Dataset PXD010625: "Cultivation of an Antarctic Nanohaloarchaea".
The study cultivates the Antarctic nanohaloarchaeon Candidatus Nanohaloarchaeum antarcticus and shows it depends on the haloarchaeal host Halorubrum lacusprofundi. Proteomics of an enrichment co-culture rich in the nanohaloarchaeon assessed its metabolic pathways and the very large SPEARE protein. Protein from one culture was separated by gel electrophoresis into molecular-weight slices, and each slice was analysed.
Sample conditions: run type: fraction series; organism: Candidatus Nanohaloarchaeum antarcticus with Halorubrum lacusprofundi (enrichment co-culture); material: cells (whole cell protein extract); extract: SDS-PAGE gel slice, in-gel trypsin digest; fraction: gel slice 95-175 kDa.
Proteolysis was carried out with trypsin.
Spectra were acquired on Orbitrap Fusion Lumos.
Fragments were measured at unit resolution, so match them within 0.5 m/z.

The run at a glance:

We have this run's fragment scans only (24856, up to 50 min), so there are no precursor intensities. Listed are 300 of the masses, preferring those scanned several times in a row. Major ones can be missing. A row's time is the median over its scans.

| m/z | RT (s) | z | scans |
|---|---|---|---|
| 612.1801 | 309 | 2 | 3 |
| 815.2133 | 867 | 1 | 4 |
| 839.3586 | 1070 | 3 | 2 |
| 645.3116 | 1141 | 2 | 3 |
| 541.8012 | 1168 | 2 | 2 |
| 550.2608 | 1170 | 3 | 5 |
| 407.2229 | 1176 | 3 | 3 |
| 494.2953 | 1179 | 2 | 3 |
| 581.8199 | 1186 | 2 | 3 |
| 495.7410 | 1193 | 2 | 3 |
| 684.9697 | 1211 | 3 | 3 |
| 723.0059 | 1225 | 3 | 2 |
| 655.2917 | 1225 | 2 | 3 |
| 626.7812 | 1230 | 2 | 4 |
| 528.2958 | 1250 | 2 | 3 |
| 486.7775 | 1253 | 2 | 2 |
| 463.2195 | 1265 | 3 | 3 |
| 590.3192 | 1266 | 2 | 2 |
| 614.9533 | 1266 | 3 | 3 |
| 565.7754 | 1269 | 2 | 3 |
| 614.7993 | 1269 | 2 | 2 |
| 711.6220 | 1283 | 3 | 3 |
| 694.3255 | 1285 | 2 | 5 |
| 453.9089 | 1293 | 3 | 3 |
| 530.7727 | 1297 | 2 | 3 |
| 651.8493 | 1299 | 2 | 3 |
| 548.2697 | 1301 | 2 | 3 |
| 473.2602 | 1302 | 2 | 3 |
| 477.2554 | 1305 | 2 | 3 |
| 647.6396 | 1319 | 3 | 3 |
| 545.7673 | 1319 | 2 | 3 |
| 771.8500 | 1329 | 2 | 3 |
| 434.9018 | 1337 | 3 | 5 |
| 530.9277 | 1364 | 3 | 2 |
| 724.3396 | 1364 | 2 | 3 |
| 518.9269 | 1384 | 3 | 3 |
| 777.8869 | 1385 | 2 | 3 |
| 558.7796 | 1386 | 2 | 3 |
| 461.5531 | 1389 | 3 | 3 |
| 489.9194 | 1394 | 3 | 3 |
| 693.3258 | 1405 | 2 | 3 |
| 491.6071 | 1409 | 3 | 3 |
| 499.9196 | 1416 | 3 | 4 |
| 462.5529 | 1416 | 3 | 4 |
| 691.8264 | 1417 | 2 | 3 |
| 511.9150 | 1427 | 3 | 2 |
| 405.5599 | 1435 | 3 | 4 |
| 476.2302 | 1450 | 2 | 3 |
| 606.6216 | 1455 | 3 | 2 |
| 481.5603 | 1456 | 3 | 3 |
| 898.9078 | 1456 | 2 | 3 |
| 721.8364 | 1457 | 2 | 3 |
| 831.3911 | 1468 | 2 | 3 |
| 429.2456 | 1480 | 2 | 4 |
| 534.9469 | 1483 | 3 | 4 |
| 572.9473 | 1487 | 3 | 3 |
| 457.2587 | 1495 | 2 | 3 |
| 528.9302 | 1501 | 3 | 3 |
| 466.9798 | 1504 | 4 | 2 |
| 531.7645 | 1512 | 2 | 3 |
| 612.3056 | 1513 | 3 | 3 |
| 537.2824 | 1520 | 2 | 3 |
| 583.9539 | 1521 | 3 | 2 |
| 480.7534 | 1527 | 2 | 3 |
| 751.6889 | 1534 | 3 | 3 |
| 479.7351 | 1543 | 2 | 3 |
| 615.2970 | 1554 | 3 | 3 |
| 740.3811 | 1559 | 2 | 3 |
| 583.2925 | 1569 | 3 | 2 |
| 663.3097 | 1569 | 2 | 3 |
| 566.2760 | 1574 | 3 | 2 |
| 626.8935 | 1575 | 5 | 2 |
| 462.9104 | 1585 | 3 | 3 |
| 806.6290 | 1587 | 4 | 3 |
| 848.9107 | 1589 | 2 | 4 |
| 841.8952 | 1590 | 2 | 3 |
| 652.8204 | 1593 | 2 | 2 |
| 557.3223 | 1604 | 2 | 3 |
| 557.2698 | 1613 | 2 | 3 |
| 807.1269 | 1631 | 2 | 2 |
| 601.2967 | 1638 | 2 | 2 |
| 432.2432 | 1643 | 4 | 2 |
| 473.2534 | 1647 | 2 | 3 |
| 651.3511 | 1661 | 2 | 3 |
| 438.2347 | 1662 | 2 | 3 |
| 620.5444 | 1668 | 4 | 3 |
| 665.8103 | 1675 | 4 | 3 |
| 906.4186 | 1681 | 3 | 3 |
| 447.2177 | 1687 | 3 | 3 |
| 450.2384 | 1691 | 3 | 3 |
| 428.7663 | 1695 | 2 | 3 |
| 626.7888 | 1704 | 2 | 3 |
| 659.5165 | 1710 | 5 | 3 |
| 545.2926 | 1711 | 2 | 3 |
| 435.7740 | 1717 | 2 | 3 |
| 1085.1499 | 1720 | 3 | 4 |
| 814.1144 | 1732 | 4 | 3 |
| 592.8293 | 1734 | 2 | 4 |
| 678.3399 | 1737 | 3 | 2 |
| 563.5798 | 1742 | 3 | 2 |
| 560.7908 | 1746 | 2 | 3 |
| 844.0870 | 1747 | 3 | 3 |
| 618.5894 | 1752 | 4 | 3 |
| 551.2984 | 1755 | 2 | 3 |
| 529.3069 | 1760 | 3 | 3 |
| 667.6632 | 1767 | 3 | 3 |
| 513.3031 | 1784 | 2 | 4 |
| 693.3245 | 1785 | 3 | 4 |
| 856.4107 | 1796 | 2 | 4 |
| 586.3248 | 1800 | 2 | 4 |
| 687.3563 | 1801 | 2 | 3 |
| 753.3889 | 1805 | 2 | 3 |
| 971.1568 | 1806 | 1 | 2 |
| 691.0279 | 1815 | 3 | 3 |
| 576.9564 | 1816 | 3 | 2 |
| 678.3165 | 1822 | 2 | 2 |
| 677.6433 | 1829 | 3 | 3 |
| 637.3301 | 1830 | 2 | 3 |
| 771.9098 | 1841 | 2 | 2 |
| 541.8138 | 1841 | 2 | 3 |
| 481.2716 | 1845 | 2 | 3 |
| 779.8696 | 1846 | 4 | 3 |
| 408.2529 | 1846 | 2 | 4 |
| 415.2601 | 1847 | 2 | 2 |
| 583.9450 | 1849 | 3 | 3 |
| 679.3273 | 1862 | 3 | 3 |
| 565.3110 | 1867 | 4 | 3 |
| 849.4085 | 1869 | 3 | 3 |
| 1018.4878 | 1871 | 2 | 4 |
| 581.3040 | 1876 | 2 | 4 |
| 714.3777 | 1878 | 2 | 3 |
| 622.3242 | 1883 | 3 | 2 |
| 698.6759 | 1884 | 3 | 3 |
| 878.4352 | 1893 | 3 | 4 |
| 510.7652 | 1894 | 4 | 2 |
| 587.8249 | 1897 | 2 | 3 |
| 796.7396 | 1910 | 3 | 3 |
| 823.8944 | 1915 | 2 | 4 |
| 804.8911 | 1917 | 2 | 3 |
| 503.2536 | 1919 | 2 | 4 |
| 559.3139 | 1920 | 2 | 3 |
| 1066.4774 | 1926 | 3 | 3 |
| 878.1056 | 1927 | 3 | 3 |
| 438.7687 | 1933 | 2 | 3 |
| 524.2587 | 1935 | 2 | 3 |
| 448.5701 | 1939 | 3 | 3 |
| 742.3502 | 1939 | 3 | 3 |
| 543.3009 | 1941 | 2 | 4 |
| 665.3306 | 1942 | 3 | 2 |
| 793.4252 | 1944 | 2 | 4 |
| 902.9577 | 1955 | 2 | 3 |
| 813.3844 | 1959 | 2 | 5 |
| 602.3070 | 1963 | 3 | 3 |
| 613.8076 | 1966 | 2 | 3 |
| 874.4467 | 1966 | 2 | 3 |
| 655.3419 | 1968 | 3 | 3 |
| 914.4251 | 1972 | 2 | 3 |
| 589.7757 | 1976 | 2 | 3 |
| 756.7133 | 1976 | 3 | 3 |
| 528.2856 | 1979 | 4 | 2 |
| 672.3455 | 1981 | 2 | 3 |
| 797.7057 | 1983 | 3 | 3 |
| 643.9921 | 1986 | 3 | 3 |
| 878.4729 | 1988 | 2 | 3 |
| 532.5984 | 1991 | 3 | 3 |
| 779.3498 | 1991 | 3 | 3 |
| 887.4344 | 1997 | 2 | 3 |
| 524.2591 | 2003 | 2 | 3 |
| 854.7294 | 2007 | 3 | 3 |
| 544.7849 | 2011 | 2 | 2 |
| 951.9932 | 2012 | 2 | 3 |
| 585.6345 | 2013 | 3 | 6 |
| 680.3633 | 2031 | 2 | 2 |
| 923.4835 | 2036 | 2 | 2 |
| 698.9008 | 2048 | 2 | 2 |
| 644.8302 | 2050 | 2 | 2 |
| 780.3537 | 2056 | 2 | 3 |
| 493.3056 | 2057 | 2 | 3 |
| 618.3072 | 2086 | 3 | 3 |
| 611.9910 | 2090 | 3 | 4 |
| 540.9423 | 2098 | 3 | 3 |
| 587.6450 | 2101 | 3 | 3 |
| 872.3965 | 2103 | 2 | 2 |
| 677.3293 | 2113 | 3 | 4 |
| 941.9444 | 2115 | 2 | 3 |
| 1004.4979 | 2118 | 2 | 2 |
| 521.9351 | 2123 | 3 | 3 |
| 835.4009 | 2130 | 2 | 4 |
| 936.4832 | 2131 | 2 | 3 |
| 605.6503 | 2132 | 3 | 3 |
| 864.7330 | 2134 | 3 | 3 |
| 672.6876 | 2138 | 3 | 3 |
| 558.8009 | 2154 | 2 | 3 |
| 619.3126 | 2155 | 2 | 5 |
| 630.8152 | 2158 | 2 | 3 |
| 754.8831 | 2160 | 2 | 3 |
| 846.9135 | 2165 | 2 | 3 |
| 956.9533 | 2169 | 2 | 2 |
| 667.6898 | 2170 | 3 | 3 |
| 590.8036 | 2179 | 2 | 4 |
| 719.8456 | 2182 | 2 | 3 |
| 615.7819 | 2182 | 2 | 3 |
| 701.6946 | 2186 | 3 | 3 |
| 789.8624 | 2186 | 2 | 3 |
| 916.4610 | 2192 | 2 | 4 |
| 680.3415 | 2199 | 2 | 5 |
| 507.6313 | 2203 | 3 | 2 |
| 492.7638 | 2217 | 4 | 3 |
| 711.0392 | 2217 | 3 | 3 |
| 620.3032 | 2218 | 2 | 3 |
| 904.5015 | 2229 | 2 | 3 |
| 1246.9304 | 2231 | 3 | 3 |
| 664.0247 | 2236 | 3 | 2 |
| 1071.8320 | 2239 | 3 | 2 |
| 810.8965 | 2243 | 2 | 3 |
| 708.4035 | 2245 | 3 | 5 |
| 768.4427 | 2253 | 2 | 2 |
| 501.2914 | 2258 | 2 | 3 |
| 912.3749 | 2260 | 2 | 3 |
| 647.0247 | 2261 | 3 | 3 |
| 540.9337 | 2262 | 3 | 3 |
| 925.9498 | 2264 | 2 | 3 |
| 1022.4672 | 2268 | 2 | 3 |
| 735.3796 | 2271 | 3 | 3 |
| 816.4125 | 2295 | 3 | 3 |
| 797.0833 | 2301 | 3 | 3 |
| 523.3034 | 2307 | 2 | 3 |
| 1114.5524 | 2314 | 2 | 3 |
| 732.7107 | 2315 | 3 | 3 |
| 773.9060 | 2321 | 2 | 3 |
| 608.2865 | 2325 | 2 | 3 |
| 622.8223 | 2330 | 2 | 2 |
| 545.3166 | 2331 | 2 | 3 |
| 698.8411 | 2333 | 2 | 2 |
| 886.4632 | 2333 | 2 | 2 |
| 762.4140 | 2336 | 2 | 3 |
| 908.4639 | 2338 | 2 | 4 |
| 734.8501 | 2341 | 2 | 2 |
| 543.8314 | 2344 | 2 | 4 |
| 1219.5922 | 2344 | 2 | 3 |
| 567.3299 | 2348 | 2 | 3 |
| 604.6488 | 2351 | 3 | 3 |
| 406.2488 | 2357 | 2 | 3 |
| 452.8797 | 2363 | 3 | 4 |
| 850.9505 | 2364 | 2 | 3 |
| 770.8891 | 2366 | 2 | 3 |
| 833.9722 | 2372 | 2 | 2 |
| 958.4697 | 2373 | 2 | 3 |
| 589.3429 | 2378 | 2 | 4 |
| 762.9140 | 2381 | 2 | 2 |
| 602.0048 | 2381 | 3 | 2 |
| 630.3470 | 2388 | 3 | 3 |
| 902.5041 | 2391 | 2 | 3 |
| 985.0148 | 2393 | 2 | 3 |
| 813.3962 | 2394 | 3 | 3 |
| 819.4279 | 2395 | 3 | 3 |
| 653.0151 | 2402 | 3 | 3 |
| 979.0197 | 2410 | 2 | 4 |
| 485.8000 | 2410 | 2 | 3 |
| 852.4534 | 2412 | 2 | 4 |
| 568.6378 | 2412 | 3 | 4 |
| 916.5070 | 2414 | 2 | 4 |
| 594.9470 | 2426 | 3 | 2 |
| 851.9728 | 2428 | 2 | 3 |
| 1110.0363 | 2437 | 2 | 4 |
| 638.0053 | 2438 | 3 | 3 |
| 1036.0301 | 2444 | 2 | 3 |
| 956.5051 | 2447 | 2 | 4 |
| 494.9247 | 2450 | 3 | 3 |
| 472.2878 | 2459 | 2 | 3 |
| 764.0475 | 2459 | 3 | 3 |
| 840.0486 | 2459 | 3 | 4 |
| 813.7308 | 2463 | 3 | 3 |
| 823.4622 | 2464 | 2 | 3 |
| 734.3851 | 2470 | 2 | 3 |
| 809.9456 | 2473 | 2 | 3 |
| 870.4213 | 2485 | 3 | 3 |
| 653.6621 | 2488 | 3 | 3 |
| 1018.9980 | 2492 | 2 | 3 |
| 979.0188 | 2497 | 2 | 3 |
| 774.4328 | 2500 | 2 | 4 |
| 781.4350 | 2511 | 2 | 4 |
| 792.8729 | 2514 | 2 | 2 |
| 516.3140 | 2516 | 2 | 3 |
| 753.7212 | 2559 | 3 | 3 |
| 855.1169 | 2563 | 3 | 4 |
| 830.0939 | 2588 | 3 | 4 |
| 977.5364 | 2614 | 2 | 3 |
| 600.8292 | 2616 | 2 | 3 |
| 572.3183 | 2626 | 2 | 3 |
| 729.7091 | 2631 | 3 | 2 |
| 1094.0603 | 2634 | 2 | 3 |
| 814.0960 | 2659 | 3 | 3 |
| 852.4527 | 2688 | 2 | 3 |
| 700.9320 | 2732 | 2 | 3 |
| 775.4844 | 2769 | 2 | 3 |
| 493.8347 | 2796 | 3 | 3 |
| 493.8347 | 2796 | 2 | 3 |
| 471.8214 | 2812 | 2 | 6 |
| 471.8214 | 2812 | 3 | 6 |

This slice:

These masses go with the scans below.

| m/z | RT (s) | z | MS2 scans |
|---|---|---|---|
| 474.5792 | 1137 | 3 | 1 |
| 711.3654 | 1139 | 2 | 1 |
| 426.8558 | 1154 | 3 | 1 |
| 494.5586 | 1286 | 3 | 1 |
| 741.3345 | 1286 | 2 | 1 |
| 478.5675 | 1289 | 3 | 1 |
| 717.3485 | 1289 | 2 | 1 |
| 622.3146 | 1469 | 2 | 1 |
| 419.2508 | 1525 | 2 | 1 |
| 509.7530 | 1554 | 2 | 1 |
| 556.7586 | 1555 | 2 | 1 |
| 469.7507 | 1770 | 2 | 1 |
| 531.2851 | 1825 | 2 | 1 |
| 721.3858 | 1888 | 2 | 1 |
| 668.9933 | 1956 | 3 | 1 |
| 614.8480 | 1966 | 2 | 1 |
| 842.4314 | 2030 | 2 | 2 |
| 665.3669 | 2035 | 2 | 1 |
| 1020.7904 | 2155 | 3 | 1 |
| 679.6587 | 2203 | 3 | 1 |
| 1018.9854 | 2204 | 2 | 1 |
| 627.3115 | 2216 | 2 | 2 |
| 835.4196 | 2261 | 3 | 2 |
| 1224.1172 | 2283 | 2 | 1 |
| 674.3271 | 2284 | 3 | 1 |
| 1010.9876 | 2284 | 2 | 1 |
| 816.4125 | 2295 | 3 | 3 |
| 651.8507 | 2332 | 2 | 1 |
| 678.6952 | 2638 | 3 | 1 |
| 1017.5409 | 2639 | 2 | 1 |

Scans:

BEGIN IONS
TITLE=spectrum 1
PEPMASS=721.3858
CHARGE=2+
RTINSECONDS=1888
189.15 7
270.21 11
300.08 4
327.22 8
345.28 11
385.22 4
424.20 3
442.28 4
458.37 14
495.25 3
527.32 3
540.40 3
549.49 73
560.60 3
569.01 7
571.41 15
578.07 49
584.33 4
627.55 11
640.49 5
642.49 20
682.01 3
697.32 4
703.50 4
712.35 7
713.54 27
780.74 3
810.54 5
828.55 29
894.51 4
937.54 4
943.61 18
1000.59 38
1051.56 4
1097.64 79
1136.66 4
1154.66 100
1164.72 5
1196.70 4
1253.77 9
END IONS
Peak assignments: [(458.37, "y(4)"), (571.41, "y(5) +I"), (642.49, "y(6) +A"), (713.54, "y(7) +A"), (828.55, "y(8) +D"), (943.61, "y(9) +D"), (1000.59, "y(10) +G"), (1097.64, "y(11) +P"), (549.49, "y(11)++"), (1154.66, "y(12) +G"), (578.07, "y(12)++"), (1253.77, "y(13) +V"), (627.55, "y(13)++"), (345.28, "b(4)"), (442.28, "b(5) +P"), (810.54, "y(8)-H2O"), (540.40, "y(11)-H2O++"), (327.22, "b(4)-H2O"), (424.20, "b(5)-H2O"), (270.21, "b(3)-H2O or y(2)-H2O")]
Assignment: TSVGPGDDAAIVAVR[Methyl]
Match probability: 65%

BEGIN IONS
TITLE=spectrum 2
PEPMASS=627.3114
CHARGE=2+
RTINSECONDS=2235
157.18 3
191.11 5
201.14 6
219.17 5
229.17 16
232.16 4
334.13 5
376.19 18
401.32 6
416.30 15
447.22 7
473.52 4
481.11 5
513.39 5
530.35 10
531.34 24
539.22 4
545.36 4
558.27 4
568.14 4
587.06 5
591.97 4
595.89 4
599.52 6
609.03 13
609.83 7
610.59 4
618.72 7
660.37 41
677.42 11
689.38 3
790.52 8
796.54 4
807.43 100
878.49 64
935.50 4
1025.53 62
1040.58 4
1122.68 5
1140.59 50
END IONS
Peak assignments: [(232.16, "y(2) +GR"), (416.30, "y(4) +AI"), (531.34, "y(5) +D"), (660.37, "y(6) +E"), (807.43, "y(7) +F"), (878.49, "y(8) +A"), (1025.53, "y(9) +F"), (1140.59, "y(10) +D"), (229.17, "b(2) +ID"), (376.19, "b(3) +F"), (447.22, "b(4) +A"), (157.18, "y(1)-H2O"), (1122.68, "y(10)-H2O"), (201.14, "a(2)")]
Assignment: IDFAFEDAIGR
Match probability: 99%

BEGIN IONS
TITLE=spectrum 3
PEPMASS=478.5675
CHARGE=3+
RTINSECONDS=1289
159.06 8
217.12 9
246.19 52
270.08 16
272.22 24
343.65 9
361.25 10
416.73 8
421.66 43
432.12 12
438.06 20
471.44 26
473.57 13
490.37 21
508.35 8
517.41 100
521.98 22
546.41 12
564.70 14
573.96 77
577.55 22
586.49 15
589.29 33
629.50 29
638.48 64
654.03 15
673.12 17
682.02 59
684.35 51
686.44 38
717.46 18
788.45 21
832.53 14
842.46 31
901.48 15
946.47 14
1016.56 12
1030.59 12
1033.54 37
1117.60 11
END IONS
Peak assignments: [(246.19, "y(2) +AR"), (361.25, "y(3) +D"), (490.37, "y(4) +E"), (589.29, "y(5) +V"), (717.46, "y(6) +K"), (832.53, "y(7) +D"), (416.73, "y(7)++"), (946.47, "y(8) +N"), (1033.54, "y(9) +S"), (517.41, "y(9)++"), (573.96, "y(10)++ +I"), (638.48, "y(11)++ +E"), (682.02, "y(12)++ +S"), (159.06, "b(2) +AS"), (1016.56, "y(9)-NH3"), (508.35, "y(9)-H2O++"), (629.50, "y(11)-H2O++"), (673.12, "y(12)-H2O++"), (270.08, "b(3)-H2O")]
Assignment: ASEISNDKVEDAR
Match probability: 99%

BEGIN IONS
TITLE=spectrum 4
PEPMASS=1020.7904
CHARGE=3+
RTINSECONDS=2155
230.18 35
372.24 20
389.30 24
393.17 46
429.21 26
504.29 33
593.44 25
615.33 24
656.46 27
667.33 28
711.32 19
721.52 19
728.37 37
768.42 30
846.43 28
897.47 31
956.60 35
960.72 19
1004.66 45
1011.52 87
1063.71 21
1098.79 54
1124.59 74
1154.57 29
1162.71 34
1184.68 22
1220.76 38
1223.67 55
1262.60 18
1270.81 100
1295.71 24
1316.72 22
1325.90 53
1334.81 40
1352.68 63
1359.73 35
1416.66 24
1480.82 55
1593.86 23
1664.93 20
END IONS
Peak assignments: [(389.30, "y(4)"), (504.29, "y(5) +D"), (667.33, "y(6) +Y"), (768.42, "y(7) +T"), (897.47, "y(8) +E"), (1011.52, "y(9) +N"), (1124.59, "y(10) +I"), (1223.67, "y(11) +V"), (1352.68, "y(12) +E"), (1480.82, "y(13) +K"), (1593.86, "y(14) +L"), (1664.93, "y(15) +A"), (1098.79, "y(20)++"), (1162.71, "y(21)++ +Q"), (1270.81, "y(23)++ +TD"), (1334.81, "y(24)++ +Q"), (230.18, "b(2) +ND"), (393.17, "b(3) +Y"), (372.24, "y(4)-NH3")]
Assignment: NDYQTDQADSEEALKEVINETYDQGGK
Match probability: 99%

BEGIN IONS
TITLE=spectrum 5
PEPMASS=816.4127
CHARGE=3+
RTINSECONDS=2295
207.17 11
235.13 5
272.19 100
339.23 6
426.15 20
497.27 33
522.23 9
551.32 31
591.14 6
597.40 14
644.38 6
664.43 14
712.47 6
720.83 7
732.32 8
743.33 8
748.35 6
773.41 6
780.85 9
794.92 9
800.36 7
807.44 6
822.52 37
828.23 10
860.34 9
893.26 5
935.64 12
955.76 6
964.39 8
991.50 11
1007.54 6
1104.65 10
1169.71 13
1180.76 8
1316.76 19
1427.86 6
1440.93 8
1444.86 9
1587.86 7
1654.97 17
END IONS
Peak assignments: [(272.19, "y(2) +PR"), (597.40, "y(5) +PLD"), (822.52, "y(7) +PK"), (935.64, "y(8) +I"), (1440.93, "y(13)"), (720.83, "y(13)++"), (1587.86, "y(14) +F"), (794.92, "y(14)++"), (235.13, "b(2) +AY"), (522.23, "b(5) +GDD"), (732.32, "b(7) +PL"), (860.34, "b(8) +Q"), (1007.54, "b(9) +F"), (1180.76, "y(10)-NH3"), (207.17, "a(2)")]
Assignment: AYGDDPLQFGADYVIPKPLDPR
Match probability: 90%

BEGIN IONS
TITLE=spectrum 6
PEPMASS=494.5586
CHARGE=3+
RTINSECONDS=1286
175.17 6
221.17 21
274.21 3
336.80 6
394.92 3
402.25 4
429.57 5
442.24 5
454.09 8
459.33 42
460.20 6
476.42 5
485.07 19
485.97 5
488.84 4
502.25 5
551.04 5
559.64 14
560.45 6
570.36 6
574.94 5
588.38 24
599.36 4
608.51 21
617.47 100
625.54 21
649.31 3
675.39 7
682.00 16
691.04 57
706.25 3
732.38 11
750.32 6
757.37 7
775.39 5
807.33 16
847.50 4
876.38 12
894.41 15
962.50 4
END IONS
Peak assignments: [(175.17, "y(1) +R"), (274.21, "y(2) +V"), (402.25, "y(3) +Q"), (459.33, "y(4) +G"), (588.38, "y(5) +E"), (675.39, "y(6) +S"), (732.38, "y(7) +G"), (847.50, "y(8) +D"), (962.50, "y(9) +D"), (559.64, "y(10)++ +R"), (617.47, "y(11)++ +D"), (691.04, "y(12)++ +F"), (750.32, "b(6)"), (807.33, "b(7) +G"), (894.41, "b(8) +S"), (442.24, "y(4)-NH3"), (570.36, "y(5)-H2O"), (608.51, "y(11)-H2O++"), (682.00, "y(12)-H2O++"), (502.25, "b(4)-H2O"), (876.38, "b(8)-H2O"), (221.17, "a(2)"), (460.20, "y(4) iso1")]
Assignment: TFDRDDGSEGQVR
Match probability: 99%

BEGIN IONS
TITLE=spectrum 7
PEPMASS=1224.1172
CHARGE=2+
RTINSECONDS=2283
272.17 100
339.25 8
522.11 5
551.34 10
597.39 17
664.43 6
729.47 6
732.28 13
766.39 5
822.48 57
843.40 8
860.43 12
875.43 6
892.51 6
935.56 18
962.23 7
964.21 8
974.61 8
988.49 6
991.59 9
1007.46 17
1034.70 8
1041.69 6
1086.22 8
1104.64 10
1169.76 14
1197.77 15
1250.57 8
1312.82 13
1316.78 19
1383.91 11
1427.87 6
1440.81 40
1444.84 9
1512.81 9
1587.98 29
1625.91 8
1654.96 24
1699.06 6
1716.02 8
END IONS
The same neutral mass as scan 5, at another charge and at about the same time. Shared peaks include that scan's b(8), b(9), y(2), y(5), y(7), y(8), y(13) and y(14).
Peak assignments: [(272.17, "y(2) +PR"), (597.39, "y(5) +PLD"), (822.48, "y(7) +PK"), (935.56, "y(8) +I"), (1034.70, "y(9) +V"), (1197.77, "y(10) +Y"), (1312.82, "y(11) +D"), (1383.91, "y(12) +A"), (1440.81, "y(13) +G"), (1587.98, "y(14) +F"), (1716.02, "y(15) +Q"), (522.11, "b(5)"), (732.28, "b(7) +PL"), (860.43, "b(8) +Q"), (1007.46, "b(9) +F"), (1250.57, "b(12) +GAD"), (1512.81, "b(14) +YV"), (1625.91, "b(15) +I"), (974.61, "b(18)++ +PKP"), (1699.06, "y(15)-NH3"), (843.40, "b(8)-NH3")]
Assignment: AYGDDPLQFGADYVIPKPLDPR
Match probability: 99%

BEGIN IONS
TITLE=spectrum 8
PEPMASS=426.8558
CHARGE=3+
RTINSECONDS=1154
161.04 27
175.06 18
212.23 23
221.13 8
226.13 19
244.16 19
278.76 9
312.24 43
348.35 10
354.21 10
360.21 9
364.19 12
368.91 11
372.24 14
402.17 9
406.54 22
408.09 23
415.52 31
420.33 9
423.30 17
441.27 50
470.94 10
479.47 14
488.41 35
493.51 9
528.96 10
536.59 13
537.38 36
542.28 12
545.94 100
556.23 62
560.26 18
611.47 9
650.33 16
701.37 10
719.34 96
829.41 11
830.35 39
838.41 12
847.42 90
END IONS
Peak assignments: [(175.06, "y(1) +R"), (312.24, "y(2) +H"), (441.27, "y(3) +E"), (221.13, "y(3)++"), (556.23, "y(4) +D"), (278.76, "y(4)++"), (719.34, "y(5) +Y"), (360.21, "y(5)++"), (847.42, "y(6) +Q"), (488.41, "y(7)++ +K"), (545.94, "y(8)++ +D"), (611.47, "y(9)++ +M"), (408.09, "y(9)+++"), (560.26, "b(5)"), (838.41, "b(7) +YD"), (701.37, "y(5)-H2O"), (829.41, "y(6)-H2O"), (542.28, "b(5)-H2O"), (161.04, "a(2)")]
Assignment: GMDKQYDEHR
Match probability: 99%

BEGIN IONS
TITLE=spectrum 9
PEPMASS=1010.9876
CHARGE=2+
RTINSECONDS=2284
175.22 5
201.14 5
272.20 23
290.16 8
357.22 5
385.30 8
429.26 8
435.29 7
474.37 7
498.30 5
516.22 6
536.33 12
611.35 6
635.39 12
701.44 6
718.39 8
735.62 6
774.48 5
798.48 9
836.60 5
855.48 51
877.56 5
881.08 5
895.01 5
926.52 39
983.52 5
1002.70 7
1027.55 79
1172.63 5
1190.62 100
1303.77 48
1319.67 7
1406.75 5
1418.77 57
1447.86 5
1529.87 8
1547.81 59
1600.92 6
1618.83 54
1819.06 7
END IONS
Peak assignments: [(435.29, "y(3) +YPR"), (536.33, "y(4) +T"), (635.39, "y(5) +V"), (798.48, "y(6) +Y"), (855.48, "y(7) +G"), (926.52, "y(8) +A"), (1027.55, "y(9) +T"), (1190.62, "y(10) +Y"), (1303.77, "y(11) +L"), (1418.77, "y(12) +D"), (1547.81, "y(13) +E"), (774.48, "y(13)++"), (1618.83, "y(14) +A"), (1819.06, "y(16) +SL"), (290.16, "b(3) +AMS"), (474.37, "b(5) +LA"), (718.39, "b(7) +ED"), (1172.63, "y(10)-H2O"), (1529.87, "y(13)-H2O"), (1600.92, "y(14)-H2O"), (385.30, "b(4)-H2O"), (272.20, "y(2) or b(3)-H2O")]
Assignment: AMSLAEDLYTAGYVTYPR
Match probability: 99%

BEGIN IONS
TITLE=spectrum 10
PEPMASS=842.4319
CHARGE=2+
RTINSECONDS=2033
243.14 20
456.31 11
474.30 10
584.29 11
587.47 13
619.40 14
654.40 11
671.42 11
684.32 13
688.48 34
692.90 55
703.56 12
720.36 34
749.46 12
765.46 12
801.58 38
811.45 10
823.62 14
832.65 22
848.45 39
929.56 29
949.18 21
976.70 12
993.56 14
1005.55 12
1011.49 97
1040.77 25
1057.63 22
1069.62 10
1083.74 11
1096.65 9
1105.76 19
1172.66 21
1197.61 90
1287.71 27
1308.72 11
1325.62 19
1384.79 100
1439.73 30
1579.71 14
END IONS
Peak assignments: [(474.30, "y(4)"), (587.47, "y(5) +L"), (688.48, "y(6) +T"), (801.58, "y(7) +L"), (929.56, "y(8) +Q"), (1057.63, "y(9) +Q"), (1172.66, "y(10) +D"), (1287.71, "y(11) +D"), (1384.79, "y(12) +P"), (692.90, "y(12)++"), (749.46, "y(13)++ +L"), (671.42, "y(6)-NH3"), (1069.62, "a(10)"), (456.31, "y(4)-H2O or y(8)-H2O++")]
Assignment: DALPDDQQLTLEVAR
Match probability: 99%

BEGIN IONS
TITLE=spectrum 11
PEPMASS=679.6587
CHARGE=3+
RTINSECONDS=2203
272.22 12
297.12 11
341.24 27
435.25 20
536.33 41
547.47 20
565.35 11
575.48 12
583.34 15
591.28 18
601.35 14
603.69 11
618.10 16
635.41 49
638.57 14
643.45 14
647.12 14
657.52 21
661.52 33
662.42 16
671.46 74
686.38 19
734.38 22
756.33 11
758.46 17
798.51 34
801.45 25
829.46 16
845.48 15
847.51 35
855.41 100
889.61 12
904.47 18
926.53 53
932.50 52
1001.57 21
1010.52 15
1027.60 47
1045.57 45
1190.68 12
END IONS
Relative to scan 9, this peptide measures about 15.99 Da heavier. The peaks in common include that scan's y(3), y(4), y(5), y(6), y(7), y(8), y(9) and y(10). Shifted by that mass: that scan's b(7) to 734.38.
Peak assignments: [(272.22, "y(2) +PR"), (435.25, "y(3) +Y"), (536.33, "y(4) +T"), (635.41, "y(5) +V"), (798.51, "y(6) +Y"), (855.41, "y(7) +G"), (926.53, "y(8) +A"), (1027.60, "y(9) +T"), (1190.68, "y(10) +Y"), (734.38, "b(7)"), (847.51, "b(8) +L"), (1010.52, "b(9) +Y"), (643.45, "y(11)-H2O++"), (601.35, "b(6)-H2O"), (829.46, "b(8)-H2O"), (547.47, "b(10)-H2O++")]
Assignment: AM[Oxidation]SLAEDLYTAGYVTYPR
Match probability: 99%

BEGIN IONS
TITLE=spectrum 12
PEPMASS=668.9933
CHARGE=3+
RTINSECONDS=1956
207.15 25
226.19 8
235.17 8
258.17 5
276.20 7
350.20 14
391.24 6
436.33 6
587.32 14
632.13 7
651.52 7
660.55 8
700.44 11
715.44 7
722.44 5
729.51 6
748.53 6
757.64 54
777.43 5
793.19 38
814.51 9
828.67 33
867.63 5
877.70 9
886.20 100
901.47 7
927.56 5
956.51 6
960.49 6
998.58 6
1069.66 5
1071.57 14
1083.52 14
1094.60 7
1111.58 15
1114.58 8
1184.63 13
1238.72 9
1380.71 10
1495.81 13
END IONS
Peak assignments: [(276.20, "y(2) +EK"), (391.24, "y(3) +D"), (587.32, "y(5) +PV"), (700.44, "y(6) +L"), (1114.58, "y(10)"), (757.64, "y(13)++ +GWR"), (793.19, "y(14)++ +A"), (828.67, "y(15)++ +A"), (886.20, "y(16)++ +D"), (235.17, "b(2) +SF"), (350.20, "b(3) +D"), (258.17, "y(2)-H2O"), (1495.81, "y(13)-H2O"), (748.53, "y(13)-H2O++"), (877.70, "y(16)-NH3++"), (1071.57, "b(10)-H2O"), (207.15, "a(2)")]
Assignment: SFDAAGWRPTTDLPVDEK
Match probability: 99%

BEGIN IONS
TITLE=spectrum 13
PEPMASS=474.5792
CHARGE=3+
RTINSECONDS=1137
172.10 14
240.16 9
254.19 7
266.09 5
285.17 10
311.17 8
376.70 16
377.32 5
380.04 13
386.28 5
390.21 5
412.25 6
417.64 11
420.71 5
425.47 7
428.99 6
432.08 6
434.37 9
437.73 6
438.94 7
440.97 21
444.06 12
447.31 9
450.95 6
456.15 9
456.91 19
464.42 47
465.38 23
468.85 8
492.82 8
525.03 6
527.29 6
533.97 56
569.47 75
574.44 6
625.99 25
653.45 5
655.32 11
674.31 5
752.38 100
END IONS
Peak assignments: [(390.21, "y(3) +QSR"), (527.29, "y(4) +H"), (655.32, "y(6) +GA"), (752.38, "y(7) +P"), (376.70, "y(7)++"), (440.97, "y(8)++ +K"), (533.97, "y(10)++ +GE"), (569.47, "y(11)++ +A"), (380.04, "y(11)+++"), (625.99, "y(12)++ +L"), (417.64, "y(12)+++"), (172.10, "b(2) +GN"), (285.17, "b(3) +L"), (468.85, "p-H2O+++")]
Assignment: GNLAGEKPGAHQSR
Match probability: 99%

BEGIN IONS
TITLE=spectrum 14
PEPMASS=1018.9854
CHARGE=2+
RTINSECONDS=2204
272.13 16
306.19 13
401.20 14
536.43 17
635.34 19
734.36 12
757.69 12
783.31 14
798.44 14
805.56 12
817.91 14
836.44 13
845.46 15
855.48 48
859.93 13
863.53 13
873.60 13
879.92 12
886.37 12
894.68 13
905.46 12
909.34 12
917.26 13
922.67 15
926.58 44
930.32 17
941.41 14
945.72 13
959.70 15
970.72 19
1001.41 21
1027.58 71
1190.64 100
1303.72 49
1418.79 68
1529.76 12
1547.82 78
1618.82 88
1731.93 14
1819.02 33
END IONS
The same neutral mass as scan 11, in a different charge state and at about the same time. Recurring here: scan 11's y(2), y(4), y(5), y(6), y(7), y(8), y(9) and y(10).
Peak assignments: [(272.13, "y(2) +PR"), (536.43, "y(4) +TY"), (635.34, "y(5) +V"), (798.44, "y(6) +Y"), (855.48, "y(7) +G"), (926.58, "y(8) +A"), (1027.58, "y(9) +T"), (1190.64, "y(10) +Y"), (1303.72, "y(11) +L"), (1418.79, "y(12) +D"), (1547.82, "y(13) +E"), (1618.82, "y(14) +A"), (1731.93, "y(15) +L"), (1819.02, "y(16) +S"), (306.19, "b(3) +AM[Oxidation]S"), (734.36, "b(7)"), (1529.76, "y(13)-H2O"), (401.20, "b(4)-H2O")]
Assignment: AM[Oxidation]SLAEDLYTAGYVTYPR
Match probability: 99%

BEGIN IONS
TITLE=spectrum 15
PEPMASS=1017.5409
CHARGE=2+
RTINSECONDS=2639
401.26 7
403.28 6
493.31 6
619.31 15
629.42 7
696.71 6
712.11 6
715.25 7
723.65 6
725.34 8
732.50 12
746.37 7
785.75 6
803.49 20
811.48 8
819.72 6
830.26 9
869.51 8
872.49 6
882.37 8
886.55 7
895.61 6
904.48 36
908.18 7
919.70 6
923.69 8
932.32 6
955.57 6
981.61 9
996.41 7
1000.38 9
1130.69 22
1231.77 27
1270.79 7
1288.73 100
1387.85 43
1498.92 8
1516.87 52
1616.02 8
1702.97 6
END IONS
Peak assignments: [(619.31, "y(6)"), (732.50, "y(7) +L"), (1288.73, "y(13)"), (1387.85, "y(14) +V"), (1516.87, "y(15) +E"), (1616.02, "y(16) +V"), (1702.97, "y(17) +S"), (895.61, "y(18)++ +S"), (746.37, "b(7)"), (1270.79, "y(13)-H2O"), (1498.92, "y(15)-H2O"), (401.26, "b(4)-H2O"), (629.42, "b(6)-H2O"), (803.49, "y(8) or b(8)"), (904.48, "b(9) or y(9)"), (1130.69, "y(11) or b(11)"), (1231.77, "y(12) or b(12)")]
Assignment: MLSSVEVGTLITALGC[Carbamidomethyl]GIGR
Match probability: 99%

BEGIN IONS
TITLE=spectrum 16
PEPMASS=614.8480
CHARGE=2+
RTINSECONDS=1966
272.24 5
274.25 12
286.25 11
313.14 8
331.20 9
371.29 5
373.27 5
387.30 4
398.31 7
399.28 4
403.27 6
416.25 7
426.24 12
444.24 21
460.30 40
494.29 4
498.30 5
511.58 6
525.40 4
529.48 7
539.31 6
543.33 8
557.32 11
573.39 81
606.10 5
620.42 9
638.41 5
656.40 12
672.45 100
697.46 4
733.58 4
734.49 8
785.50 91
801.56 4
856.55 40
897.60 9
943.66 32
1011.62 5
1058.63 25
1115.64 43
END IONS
Peak assignments: [(274.25, "y(2) +VR"), (403.27, "y(3) +E"), (460.30, "y(4) +G"), (573.39, "y(5) +I"), (672.45, "y(6) +V"), (785.50, "y(7) +L"), (856.55, "y(8) +A"), (943.66, "y(9) +S"), (1058.63, "y(10) +D"), (1115.64, "y(11) +G"), (286.25, "b(3) +LGD"), (373.27, "b(4) +S"), (444.24, "b(5) +A"), (557.32, "b(6) +L"), (656.40, "b(7) +V"), (426.24, "b(5)-H2O"), (539.31, "b(6)-H2O"), (638.41, "b(7)-H2O"), (416.25, "a(5)"), (606.10, "p-H2O++")]
Assignment: LGDSALVIGEVR
Match probability: 99%

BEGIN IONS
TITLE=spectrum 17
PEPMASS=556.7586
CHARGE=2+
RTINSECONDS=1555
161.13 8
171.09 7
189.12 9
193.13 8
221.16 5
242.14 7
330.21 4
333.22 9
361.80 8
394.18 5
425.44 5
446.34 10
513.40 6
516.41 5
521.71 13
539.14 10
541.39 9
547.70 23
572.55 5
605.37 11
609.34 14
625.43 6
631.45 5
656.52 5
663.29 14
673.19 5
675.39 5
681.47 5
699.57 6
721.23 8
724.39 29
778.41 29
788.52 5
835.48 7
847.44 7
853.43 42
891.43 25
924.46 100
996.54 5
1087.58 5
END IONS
Peak assignments: [(333.22, "y(3) +GEK"), (446.34, "y(4) +L"), (609.34, "y(5) +Y"), (724.39, "y(6) +D"), (853.43, "y(7) +E"), (924.46, "y(8) +A"), (513.40, "y(9)++ +T"), (189.12, "b(2) +ST"), (835.48, "y(7)-H2O"), (171.09, "b(2)-H2O"), (242.14, "b(3)-H2O"), (161.13, "a(2)"), (547.70, "p-H2O++")]
Assignment: STAEDYLGEK
Match probability: 99%

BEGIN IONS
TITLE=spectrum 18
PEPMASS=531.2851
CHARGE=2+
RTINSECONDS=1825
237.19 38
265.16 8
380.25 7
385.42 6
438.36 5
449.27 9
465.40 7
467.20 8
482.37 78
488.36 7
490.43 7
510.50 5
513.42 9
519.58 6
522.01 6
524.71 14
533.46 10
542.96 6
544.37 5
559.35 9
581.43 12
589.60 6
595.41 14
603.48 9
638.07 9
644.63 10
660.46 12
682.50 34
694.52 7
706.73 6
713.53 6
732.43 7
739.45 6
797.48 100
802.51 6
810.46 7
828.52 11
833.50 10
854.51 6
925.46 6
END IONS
Peak assignments: [(385.42, "y(3) +PLR"), (482.37, "y(4) +P"), (595.41, "y(5) +L"), (682.50, "y(6) +S"), (797.48, "y(7) +D"), (265.16, "b(2) +TY"), (380.25, "b(3) +D"), (467.20, "b(4) +S"), (465.40, "y(4)-NH3"), (449.27, "b(4)-H2O"), (237.19, "a(2)")]
Assignment: TYDSLPPLR
Match probability: 99%

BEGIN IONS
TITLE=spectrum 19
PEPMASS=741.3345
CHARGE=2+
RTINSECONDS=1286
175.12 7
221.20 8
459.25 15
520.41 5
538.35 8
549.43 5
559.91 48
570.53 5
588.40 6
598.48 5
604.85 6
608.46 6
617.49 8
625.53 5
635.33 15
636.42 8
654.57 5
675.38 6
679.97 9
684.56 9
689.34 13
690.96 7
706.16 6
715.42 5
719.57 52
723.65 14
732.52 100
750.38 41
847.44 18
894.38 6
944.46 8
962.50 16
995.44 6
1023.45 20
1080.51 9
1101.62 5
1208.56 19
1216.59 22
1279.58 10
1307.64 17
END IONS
Same neutral mass as scan 6, in a different charge state and at about the same time. Shared peaks include that scan's y(4), y(5), y(6), y(8), y(9), y(10)++, y(11)++ and y(12)++.
Peak assignments: [(175.12, "y(1) +R"), (459.25, "y(4) +GQV"), (588.40, "y(5) +E"), (675.38, "y(6) +S"), (847.44, "y(8) +DG"), (962.50, "y(9) +D"), (559.91, "y(10)++ +R"), (617.49, "y(11)++ +D"), (690.96, "y(12)++ +F"), (520.41, "b(4)"), (635.33, "b(5) +D"), (750.38, "b(6) +D"), (894.38, "b(8) +GS"), (1023.45, "b(9) +E"), (1080.51, "b(10) +G"), (1208.56, "b(11) +Q"), (604.85, "b(11)++"), (1307.64, "b(12) +V"), (715.42, "y(7)-NH3"), (944.46, "y(9)-H2O"), (1101.62, "y(10)-NH3"), (1216.59, "y(11)-NH3"), (608.46, "y(11)-H2O++"), (221.20, "a(2)"), (995.44, "a(9)"), (1279.58, "a(12)"), (636.42, "b(5) iso1")]
Assignment: TFDRDDGSEGQVR
Match probability: 99%

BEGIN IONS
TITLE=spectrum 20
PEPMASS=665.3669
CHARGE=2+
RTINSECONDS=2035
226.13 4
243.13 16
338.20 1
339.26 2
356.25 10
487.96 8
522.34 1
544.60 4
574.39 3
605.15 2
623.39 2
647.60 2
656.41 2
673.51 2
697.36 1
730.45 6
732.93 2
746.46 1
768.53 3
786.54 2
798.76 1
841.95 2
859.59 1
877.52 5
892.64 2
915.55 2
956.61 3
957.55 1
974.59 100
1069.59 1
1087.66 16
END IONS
Peak assignments: [(574.39, "y(5)"), (730.45, "y(7) +GV"), (877.52, "y(8) +F"), (974.59, "y(9) +P"), (487.96, "y(9)++"), (1087.66, "y(10) +L"), (544.60, "y(10)++"), (243.13, "b(2) +NQ"), (356.25, "b(3) +L"), (956.61, "y(9)-H2O"), (226.13, "b(2)-NH3")]
Assignment: NQLPFGVTQIGR
Match probability: 99%

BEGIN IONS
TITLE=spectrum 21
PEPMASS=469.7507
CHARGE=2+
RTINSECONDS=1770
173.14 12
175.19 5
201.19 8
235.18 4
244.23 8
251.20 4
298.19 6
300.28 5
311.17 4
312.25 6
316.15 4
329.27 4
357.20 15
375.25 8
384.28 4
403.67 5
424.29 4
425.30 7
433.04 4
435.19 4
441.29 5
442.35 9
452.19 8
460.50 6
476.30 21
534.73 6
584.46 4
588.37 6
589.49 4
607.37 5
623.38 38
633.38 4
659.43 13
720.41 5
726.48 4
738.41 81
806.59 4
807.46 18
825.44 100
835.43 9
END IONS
Peak assignments: [(175.19, "y(1) +R"), (375.25, "y(3) +LS"), (476.30, "y(4) +T"), (623.38, "y(5) +F"), (312.25, "y(5)++"), (738.41, "y(6) +D"), (825.44, "y(7) +S"), (201.19, "b(2) +LS"), (316.15, "b(3) +D"), (244.23, "y(2)-H2O"), (357.20, "y(3)-H2O"), (720.41, "y(6)-H2O"), (807.46, "y(7)-H2O"), (298.19, "b(3)-H2O"), (659.43, "b(6)-H2O"), (173.14, "a(2)")]
Assignment: LSDFTLSR
Match probability: 99%

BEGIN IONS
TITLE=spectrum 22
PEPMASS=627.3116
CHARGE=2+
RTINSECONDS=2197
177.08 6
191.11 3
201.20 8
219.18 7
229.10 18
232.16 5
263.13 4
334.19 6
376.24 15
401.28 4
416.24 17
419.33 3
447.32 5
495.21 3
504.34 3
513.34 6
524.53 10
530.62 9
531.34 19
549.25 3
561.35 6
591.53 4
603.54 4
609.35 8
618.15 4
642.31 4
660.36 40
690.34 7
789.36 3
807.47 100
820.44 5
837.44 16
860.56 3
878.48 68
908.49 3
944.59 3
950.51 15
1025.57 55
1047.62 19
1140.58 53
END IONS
The same precursor as scan 2. Shared peaks include that scan's y(2), y(4), y(5), y(6), y(7), y(8), y(9) and y(10).
Peak assignments: [(232.16, "y(2) +GR"), (416.24, "y(4) +AI"), (531.34, "y(5) +D"), (660.36, "y(6) +E"), (807.47, "y(7) +F"), (878.48, "y(8) +A"), (1025.57, "y(9) +F"), (1140.58, "y(10) +D"), (229.10, "b(2) +ID"), (376.24, "b(3) +F"), (447.32, "b(4) +A"), (642.31, "y(6)-H2O"), (789.36, "y(7)-H2O"), (860.56, "y(8)-H2O"), (504.34, "y(9)-H2O++"), (820.44, "b(7)-H2O"), (201.20, "a(2)"), (419.33, "a(4)")]
Assignment: IDFAFEDAIGR
Match probability: 99%

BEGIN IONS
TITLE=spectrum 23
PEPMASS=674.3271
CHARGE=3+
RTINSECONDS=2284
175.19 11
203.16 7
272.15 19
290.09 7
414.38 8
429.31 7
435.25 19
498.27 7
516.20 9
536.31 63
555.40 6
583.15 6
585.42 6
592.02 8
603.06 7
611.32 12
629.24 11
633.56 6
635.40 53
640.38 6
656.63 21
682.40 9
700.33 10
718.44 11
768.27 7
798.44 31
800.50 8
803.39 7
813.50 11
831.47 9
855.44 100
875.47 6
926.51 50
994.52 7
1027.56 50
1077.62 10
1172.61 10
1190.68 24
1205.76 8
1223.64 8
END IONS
Same neutral mass as scan 9, at another charge and at about the same time. The peaks in common include scan 9's y(3), y(4), y(5), y(6), y(7), y(8), y(9) and y(10).
Peak assignments: [(175.19, "y(1) +R"), (435.25, "y(3) +YP"), (536.31, "y(4) +T"), (635.40, "y(5) +V"), (798.44, "y(6) +Y"), (855.44, "y(7) +G"), (926.51, "y(8) +A"), (1027.56, "y(9) +T"), (1190.68, "y(10) +Y"), (203.16, "b(2) +AM"), (290.09, "b(3) +S"), (718.44, "b(7)"), (831.47, "b(8) +L"), (994.52, "b(9) +Y"), (1223.64, "b(12) +TAG"), (875.47, "b(16)++"), (1172.61, "y(10)-H2O"), (585.42, "b(6)-H2O"), (700.33, "b(7)-H2O"), (813.50, "b(8)-H2O"), (1077.62, "b(10)-H2O"), (803.39, "a(8)"), (272.15, "y(2) or b(3)-H2O")]
Assignment: AMSLAEDLYTAGYVTYPR
Match probability: 99%

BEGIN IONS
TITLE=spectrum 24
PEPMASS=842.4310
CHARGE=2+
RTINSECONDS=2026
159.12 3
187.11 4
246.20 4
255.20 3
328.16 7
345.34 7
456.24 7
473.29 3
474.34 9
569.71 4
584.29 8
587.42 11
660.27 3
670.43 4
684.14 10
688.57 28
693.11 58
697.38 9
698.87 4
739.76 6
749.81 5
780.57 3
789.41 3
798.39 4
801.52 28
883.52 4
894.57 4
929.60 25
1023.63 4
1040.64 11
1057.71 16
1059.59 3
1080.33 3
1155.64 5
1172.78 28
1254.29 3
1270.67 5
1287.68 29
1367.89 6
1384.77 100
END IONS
The same precursor as scan 10 and at about the same time. Shared peaks include that scan's y(6), y(7), y(8), y(9), y(10), y(11), y(12) and y(12)++.
Peak assignments: [(246.20, "y(2) +AR"), (345.34, "y(3) +V"), (474.34, "y(4) +E"), (587.42, "y(5) +L"), (688.57, "y(6) +T"), (801.52, "y(7) +L"), (929.60, "y(8) +Q"), (1057.71, "y(9) +Q"), (1172.78, "y(10) +D"), (1287.68, "y(11) +D"), (1384.77, "y(12) +P"), (693.11, "y(12)++"), (187.11, "b(2) +DA"), (883.52, "b(8)"), (670.43, "y(6)-H2O"), (1040.64, "y(9)-NH3"), (1155.64, "y(10)-NH3"), (1270.67, "y(11)-NH3"), (1367.89, "y(12)-NH3"), (684.14, "y(12)-H2O++"), (159.12, "a(2)")]
Assignment: DALPDDQQLTLEVAR
Match probability: 99%

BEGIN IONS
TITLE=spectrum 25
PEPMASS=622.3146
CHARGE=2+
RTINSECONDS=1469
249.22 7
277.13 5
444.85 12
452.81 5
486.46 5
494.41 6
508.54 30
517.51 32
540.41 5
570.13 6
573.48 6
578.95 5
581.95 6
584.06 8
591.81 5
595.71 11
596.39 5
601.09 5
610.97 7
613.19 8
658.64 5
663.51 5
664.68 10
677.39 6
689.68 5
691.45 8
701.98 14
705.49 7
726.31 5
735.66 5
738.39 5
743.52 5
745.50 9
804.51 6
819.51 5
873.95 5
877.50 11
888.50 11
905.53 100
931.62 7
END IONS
Peak assignments: nothing assigned
Assignment: unassigned

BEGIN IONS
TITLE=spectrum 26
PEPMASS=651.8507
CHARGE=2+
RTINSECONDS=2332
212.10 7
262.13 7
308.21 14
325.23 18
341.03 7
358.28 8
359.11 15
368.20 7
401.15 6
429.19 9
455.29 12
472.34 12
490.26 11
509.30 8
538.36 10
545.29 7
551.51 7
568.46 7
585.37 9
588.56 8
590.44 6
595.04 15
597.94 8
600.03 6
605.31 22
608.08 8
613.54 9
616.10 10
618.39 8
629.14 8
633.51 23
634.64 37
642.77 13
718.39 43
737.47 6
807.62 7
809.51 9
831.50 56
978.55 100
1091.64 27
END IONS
Peak assignments: [(262.13, "y(2) +DK"), (490.26, "y(4) +EV"), (605.31, "y(5) +D"), (718.39, "y(6) +L"), (831.50, "y(7) +L"), (978.55, "y(8) +F"), (1091.64, "y(9) +L"), (595.04, "y(10)++ +P"), (212.10, "b(2) +NP"), (325.23, "b(3) +L"), (472.34, "b(4) +F"), (585.37, "b(5) +L"), (308.21, "b(3)-NH3"), (455.29, "b(4)-NH3"), (568.46, "b(5)-NH3"), (642.77, "p-H2O++")]
Assignment: NPLFLLDEVDK
Match probability: 99%

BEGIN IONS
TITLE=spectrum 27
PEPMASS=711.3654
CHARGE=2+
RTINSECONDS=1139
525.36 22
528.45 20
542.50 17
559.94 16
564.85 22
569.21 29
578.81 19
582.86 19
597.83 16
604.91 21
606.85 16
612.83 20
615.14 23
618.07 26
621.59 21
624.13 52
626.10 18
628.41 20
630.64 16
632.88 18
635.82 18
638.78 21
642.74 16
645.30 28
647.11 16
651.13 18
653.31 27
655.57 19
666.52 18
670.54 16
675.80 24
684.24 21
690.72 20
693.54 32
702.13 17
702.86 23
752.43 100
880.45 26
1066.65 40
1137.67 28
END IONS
The same neutral mass as scan 13, at another charge and at about the same time. The peaks in common include that scan's y(6), y(7) and y(12)++.
Peak assignments: [(655.57, "y(6)"), (752.43, "y(7) +P"), (880.45, "y(8) +K"), (1066.65, "y(10) +GE"), (1137.67, "y(11) +A"), (626.10, "y(12)++ +L"), (542.50, "b(6)"), (670.54, "b(7) +K"), (525.36, "b(6)-NH3"), (653.31, "b(7)-NH3")]
Assignment: GNLAGEKPGAHQSR
Match probability: 99%

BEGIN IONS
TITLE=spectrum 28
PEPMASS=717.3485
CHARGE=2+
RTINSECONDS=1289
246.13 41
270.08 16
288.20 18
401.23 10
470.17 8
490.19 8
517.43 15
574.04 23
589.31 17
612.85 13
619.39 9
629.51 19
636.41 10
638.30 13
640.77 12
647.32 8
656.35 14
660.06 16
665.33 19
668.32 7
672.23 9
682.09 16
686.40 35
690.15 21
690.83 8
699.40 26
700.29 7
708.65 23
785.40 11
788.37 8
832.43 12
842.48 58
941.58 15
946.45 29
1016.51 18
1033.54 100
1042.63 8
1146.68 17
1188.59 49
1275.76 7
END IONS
Same neutral mass as scan 3, in a different charge state and at about the same time. Recurring here: scan 3's y(5), y(7), y(8), y(9), y(9)++, y(10)++, y(11)++ and y(12)++.
Peak assignments: [(246.13, "y(2) +AR"), (490.19, "y(4) +ED"), (589.31, "y(5) +V"), (832.43, "y(7) +DK"), (946.45, "y(8) +N"), (1033.54, "y(9) +S"), (517.43, "y(9)++"), (1146.68, "y(10) +I"), (574.04, "y(10)++"), (1275.76, "y(11) +E"), (638.30, "y(11)++"), (682.09, "y(12)++ +S"), (288.20, "b(3) +ASE"), (401.23, "b(4) +I"), (1188.59, "b(11)"), (1016.51, "y(9)-NH3"), (629.51, "y(11)-H2O++"), (270.08, "b(3)-H2O"), (470.17, "b(5)-H2O"), (699.40, "y(6)-H2O or b(7)-H2O"), (708.65, "p-H2O++")]
Assignment: ASEISNDKVEDAR
Match probability: 99%

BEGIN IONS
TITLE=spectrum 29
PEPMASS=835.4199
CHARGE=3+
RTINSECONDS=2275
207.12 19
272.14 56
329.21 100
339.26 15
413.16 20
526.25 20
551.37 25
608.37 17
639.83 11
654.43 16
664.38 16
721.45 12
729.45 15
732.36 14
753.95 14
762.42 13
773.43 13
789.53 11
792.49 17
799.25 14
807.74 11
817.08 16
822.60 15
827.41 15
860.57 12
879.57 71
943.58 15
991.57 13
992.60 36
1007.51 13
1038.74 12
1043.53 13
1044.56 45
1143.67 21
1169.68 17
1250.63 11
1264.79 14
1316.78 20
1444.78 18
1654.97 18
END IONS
Peak assignments: [(272.14, "y(2) +PR"), (654.43, "y(5) +PLD[Carbamidomethyl]"), (879.57, "y(7) +PK"), (992.60, "y(8) +I"), (943.58, "y(16)++"), (732.36, "b(7)"), (1007.51, "b(9) +QF"), (1250.63, "b(12) +GAD"), (207.12, "a(2)")]
Assignment: AYGDDPLQFGADYVIPKPLD[Carbamidomethyl]PR
Match probability: 35%

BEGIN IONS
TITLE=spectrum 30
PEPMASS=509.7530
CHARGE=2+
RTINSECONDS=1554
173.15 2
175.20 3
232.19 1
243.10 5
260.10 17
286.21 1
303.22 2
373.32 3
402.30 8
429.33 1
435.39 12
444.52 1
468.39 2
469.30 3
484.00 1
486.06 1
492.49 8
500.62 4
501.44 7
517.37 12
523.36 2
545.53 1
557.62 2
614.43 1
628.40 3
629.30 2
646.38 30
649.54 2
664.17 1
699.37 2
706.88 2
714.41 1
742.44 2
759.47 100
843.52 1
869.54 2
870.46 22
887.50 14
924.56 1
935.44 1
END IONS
Peak assignments: [(175.20, "y(1) +R"), (303.22, "y(2) +Q"), (402.30, "y(3) +V"), (517.37, "y(4) +D"), (646.38, "y(5) +E"), (759.47, "y(6) +L"), (887.50, "y(7) +Q"), (260.10, "b(2) +MQ"), (373.32, "b(3) +L"), (628.40, "y(5)-H2O"), (742.44, "y(6)-NH3"), (869.54, "y(7)-H2O"), (870.46, "y(7)-NH3"), (435.39, "y(7)-H2O++"), (243.10, "b(2)-NH3")]
Assignment: MQLEDVQR
Match probability: 99%

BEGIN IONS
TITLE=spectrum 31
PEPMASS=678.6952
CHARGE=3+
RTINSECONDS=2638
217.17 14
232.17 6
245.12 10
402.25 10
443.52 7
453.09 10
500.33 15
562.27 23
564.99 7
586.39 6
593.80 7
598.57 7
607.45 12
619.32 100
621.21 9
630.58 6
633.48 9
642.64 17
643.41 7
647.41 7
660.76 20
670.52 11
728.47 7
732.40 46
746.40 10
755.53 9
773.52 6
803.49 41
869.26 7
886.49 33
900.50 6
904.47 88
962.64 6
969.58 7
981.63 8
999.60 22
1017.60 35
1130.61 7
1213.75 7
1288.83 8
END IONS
Same neutral mass as scan 15, in a different charge state and at about the same time. Shared peaks include that scan's b(7), y(6), y(7) and y(13).
Peak assignments: [(232.17, "y(2) +GR"), (402.25, "y(4) +GI"), (562.27, "y(5) +C[Carbamidomethyl]"), (619.32, "y(6) +G"), (732.40, "y(7) +L"), (803.49, "y(8) +A"), (1288.83, "y(13)"), (245.12, "b(2) +ML"), (647.41, "b(6)"), (746.40, "b(7) +V"), (217.17, "a(2)"), (453.09, "y(9)++ or b(9)++"), (607.45, "b(12)-H2O++ or y(12)-H2O++"), (904.47, "y(9) or b(9)"), (999.60, "y(10)-H2O or b(10)-H2O"), (1017.60, "y(10) or b(10)")]
Assignment: MLSSVEVGTLITALGC[Carbamidomethyl]GIGR
Match probability: 99%

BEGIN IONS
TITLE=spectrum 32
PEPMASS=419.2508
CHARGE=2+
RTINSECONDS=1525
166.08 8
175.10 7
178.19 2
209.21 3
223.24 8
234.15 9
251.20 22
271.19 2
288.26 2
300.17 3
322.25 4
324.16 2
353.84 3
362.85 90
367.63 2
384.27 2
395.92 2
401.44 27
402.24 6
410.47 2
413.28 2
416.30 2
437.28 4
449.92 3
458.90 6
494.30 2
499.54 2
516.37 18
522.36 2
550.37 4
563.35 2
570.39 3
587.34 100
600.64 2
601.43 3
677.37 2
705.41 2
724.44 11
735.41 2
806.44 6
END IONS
Peak assignments: [(175.10, "y(1) +R"), (288.26, "y(2) +I"), (401.44, "y(3) +L"), (516.37, "y(4) +D"), (587.34, "y(5) +A"), (724.44, "y(6) +H"), (362.85, "y(6)++"), (251.20, "b(2) +LH"), (322.25, "b(3) +A"), (437.28, "b(4) +D"), (550.37, "b(5) +L"), (271.19, "y(2)-NH3"), (570.39, "y(5)-NH3"), (234.15, "b(2)-NH3"), (223.24, "a(2)"), (410.47, "p-H2O++")]
Assignment: LHADLIR
Match probability: 99%

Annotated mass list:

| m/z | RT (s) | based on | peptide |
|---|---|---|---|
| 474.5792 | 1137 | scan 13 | GNLAGEKPGAHQSR |
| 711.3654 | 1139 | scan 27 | GNLAGEKPGAHQSR |
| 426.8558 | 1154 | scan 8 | GMDKQYDEHR |
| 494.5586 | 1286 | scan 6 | TFDRDDGSEGQVR |
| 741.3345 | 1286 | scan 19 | TFDRDDGSEGQVR |
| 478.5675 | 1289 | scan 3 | ASEISNDKVEDAR |
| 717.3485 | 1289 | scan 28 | ASEISNDKVEDAR |
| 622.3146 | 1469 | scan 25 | no label |
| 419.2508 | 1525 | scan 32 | LHADLIR |
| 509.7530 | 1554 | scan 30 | MQLEDVQR |
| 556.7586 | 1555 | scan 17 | STAEDYLGEK |
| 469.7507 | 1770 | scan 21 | LSDFTLSR |
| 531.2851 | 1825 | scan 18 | TYDSLPPLR |
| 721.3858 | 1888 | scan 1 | TSVGPGDDAAIVAVR[Methyl] (uncertain) |
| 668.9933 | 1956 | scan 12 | SFDAAGWRPTTDLPVDEK |
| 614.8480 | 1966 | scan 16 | LGDSALVIGEVR |
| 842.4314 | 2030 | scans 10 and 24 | DALPDDQQLTLEVAR |
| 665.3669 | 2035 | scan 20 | NQLPFGVTQIGR |
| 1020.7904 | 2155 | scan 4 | NDYQTDQADSEEALKEVINETYDQGGK |
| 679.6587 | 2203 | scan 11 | AM[Oxidation]SLAEDLYTAGYVTYPR |
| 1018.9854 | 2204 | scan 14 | AM[Oxidation]SLAEDLYTAGYVTYPR |
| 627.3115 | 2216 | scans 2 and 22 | IDFAFEDAIGR |
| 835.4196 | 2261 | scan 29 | AYGDDPLQFGADYVIPKPLD[Carbamidomethyl]PR (only a guess) |
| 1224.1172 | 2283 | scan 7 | AYGDDPLQFGADYVIPKPLDPR |
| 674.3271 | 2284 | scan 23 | AMSLAEDLYTAGYVTYPR |
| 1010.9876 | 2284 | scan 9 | AMSLAEDLYTAGYVTYPR |
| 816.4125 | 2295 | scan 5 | AYGDDPLQFGADYVIPKPLDPR |
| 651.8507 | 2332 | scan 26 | NPLFLLDEVDK |
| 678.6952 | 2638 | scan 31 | MLSSVEVGTLITALGC[Carbamidomethyl]GIGR |
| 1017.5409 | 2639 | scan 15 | MLSSVEVGTLITALGC[Carbamidomethyl]GIGR |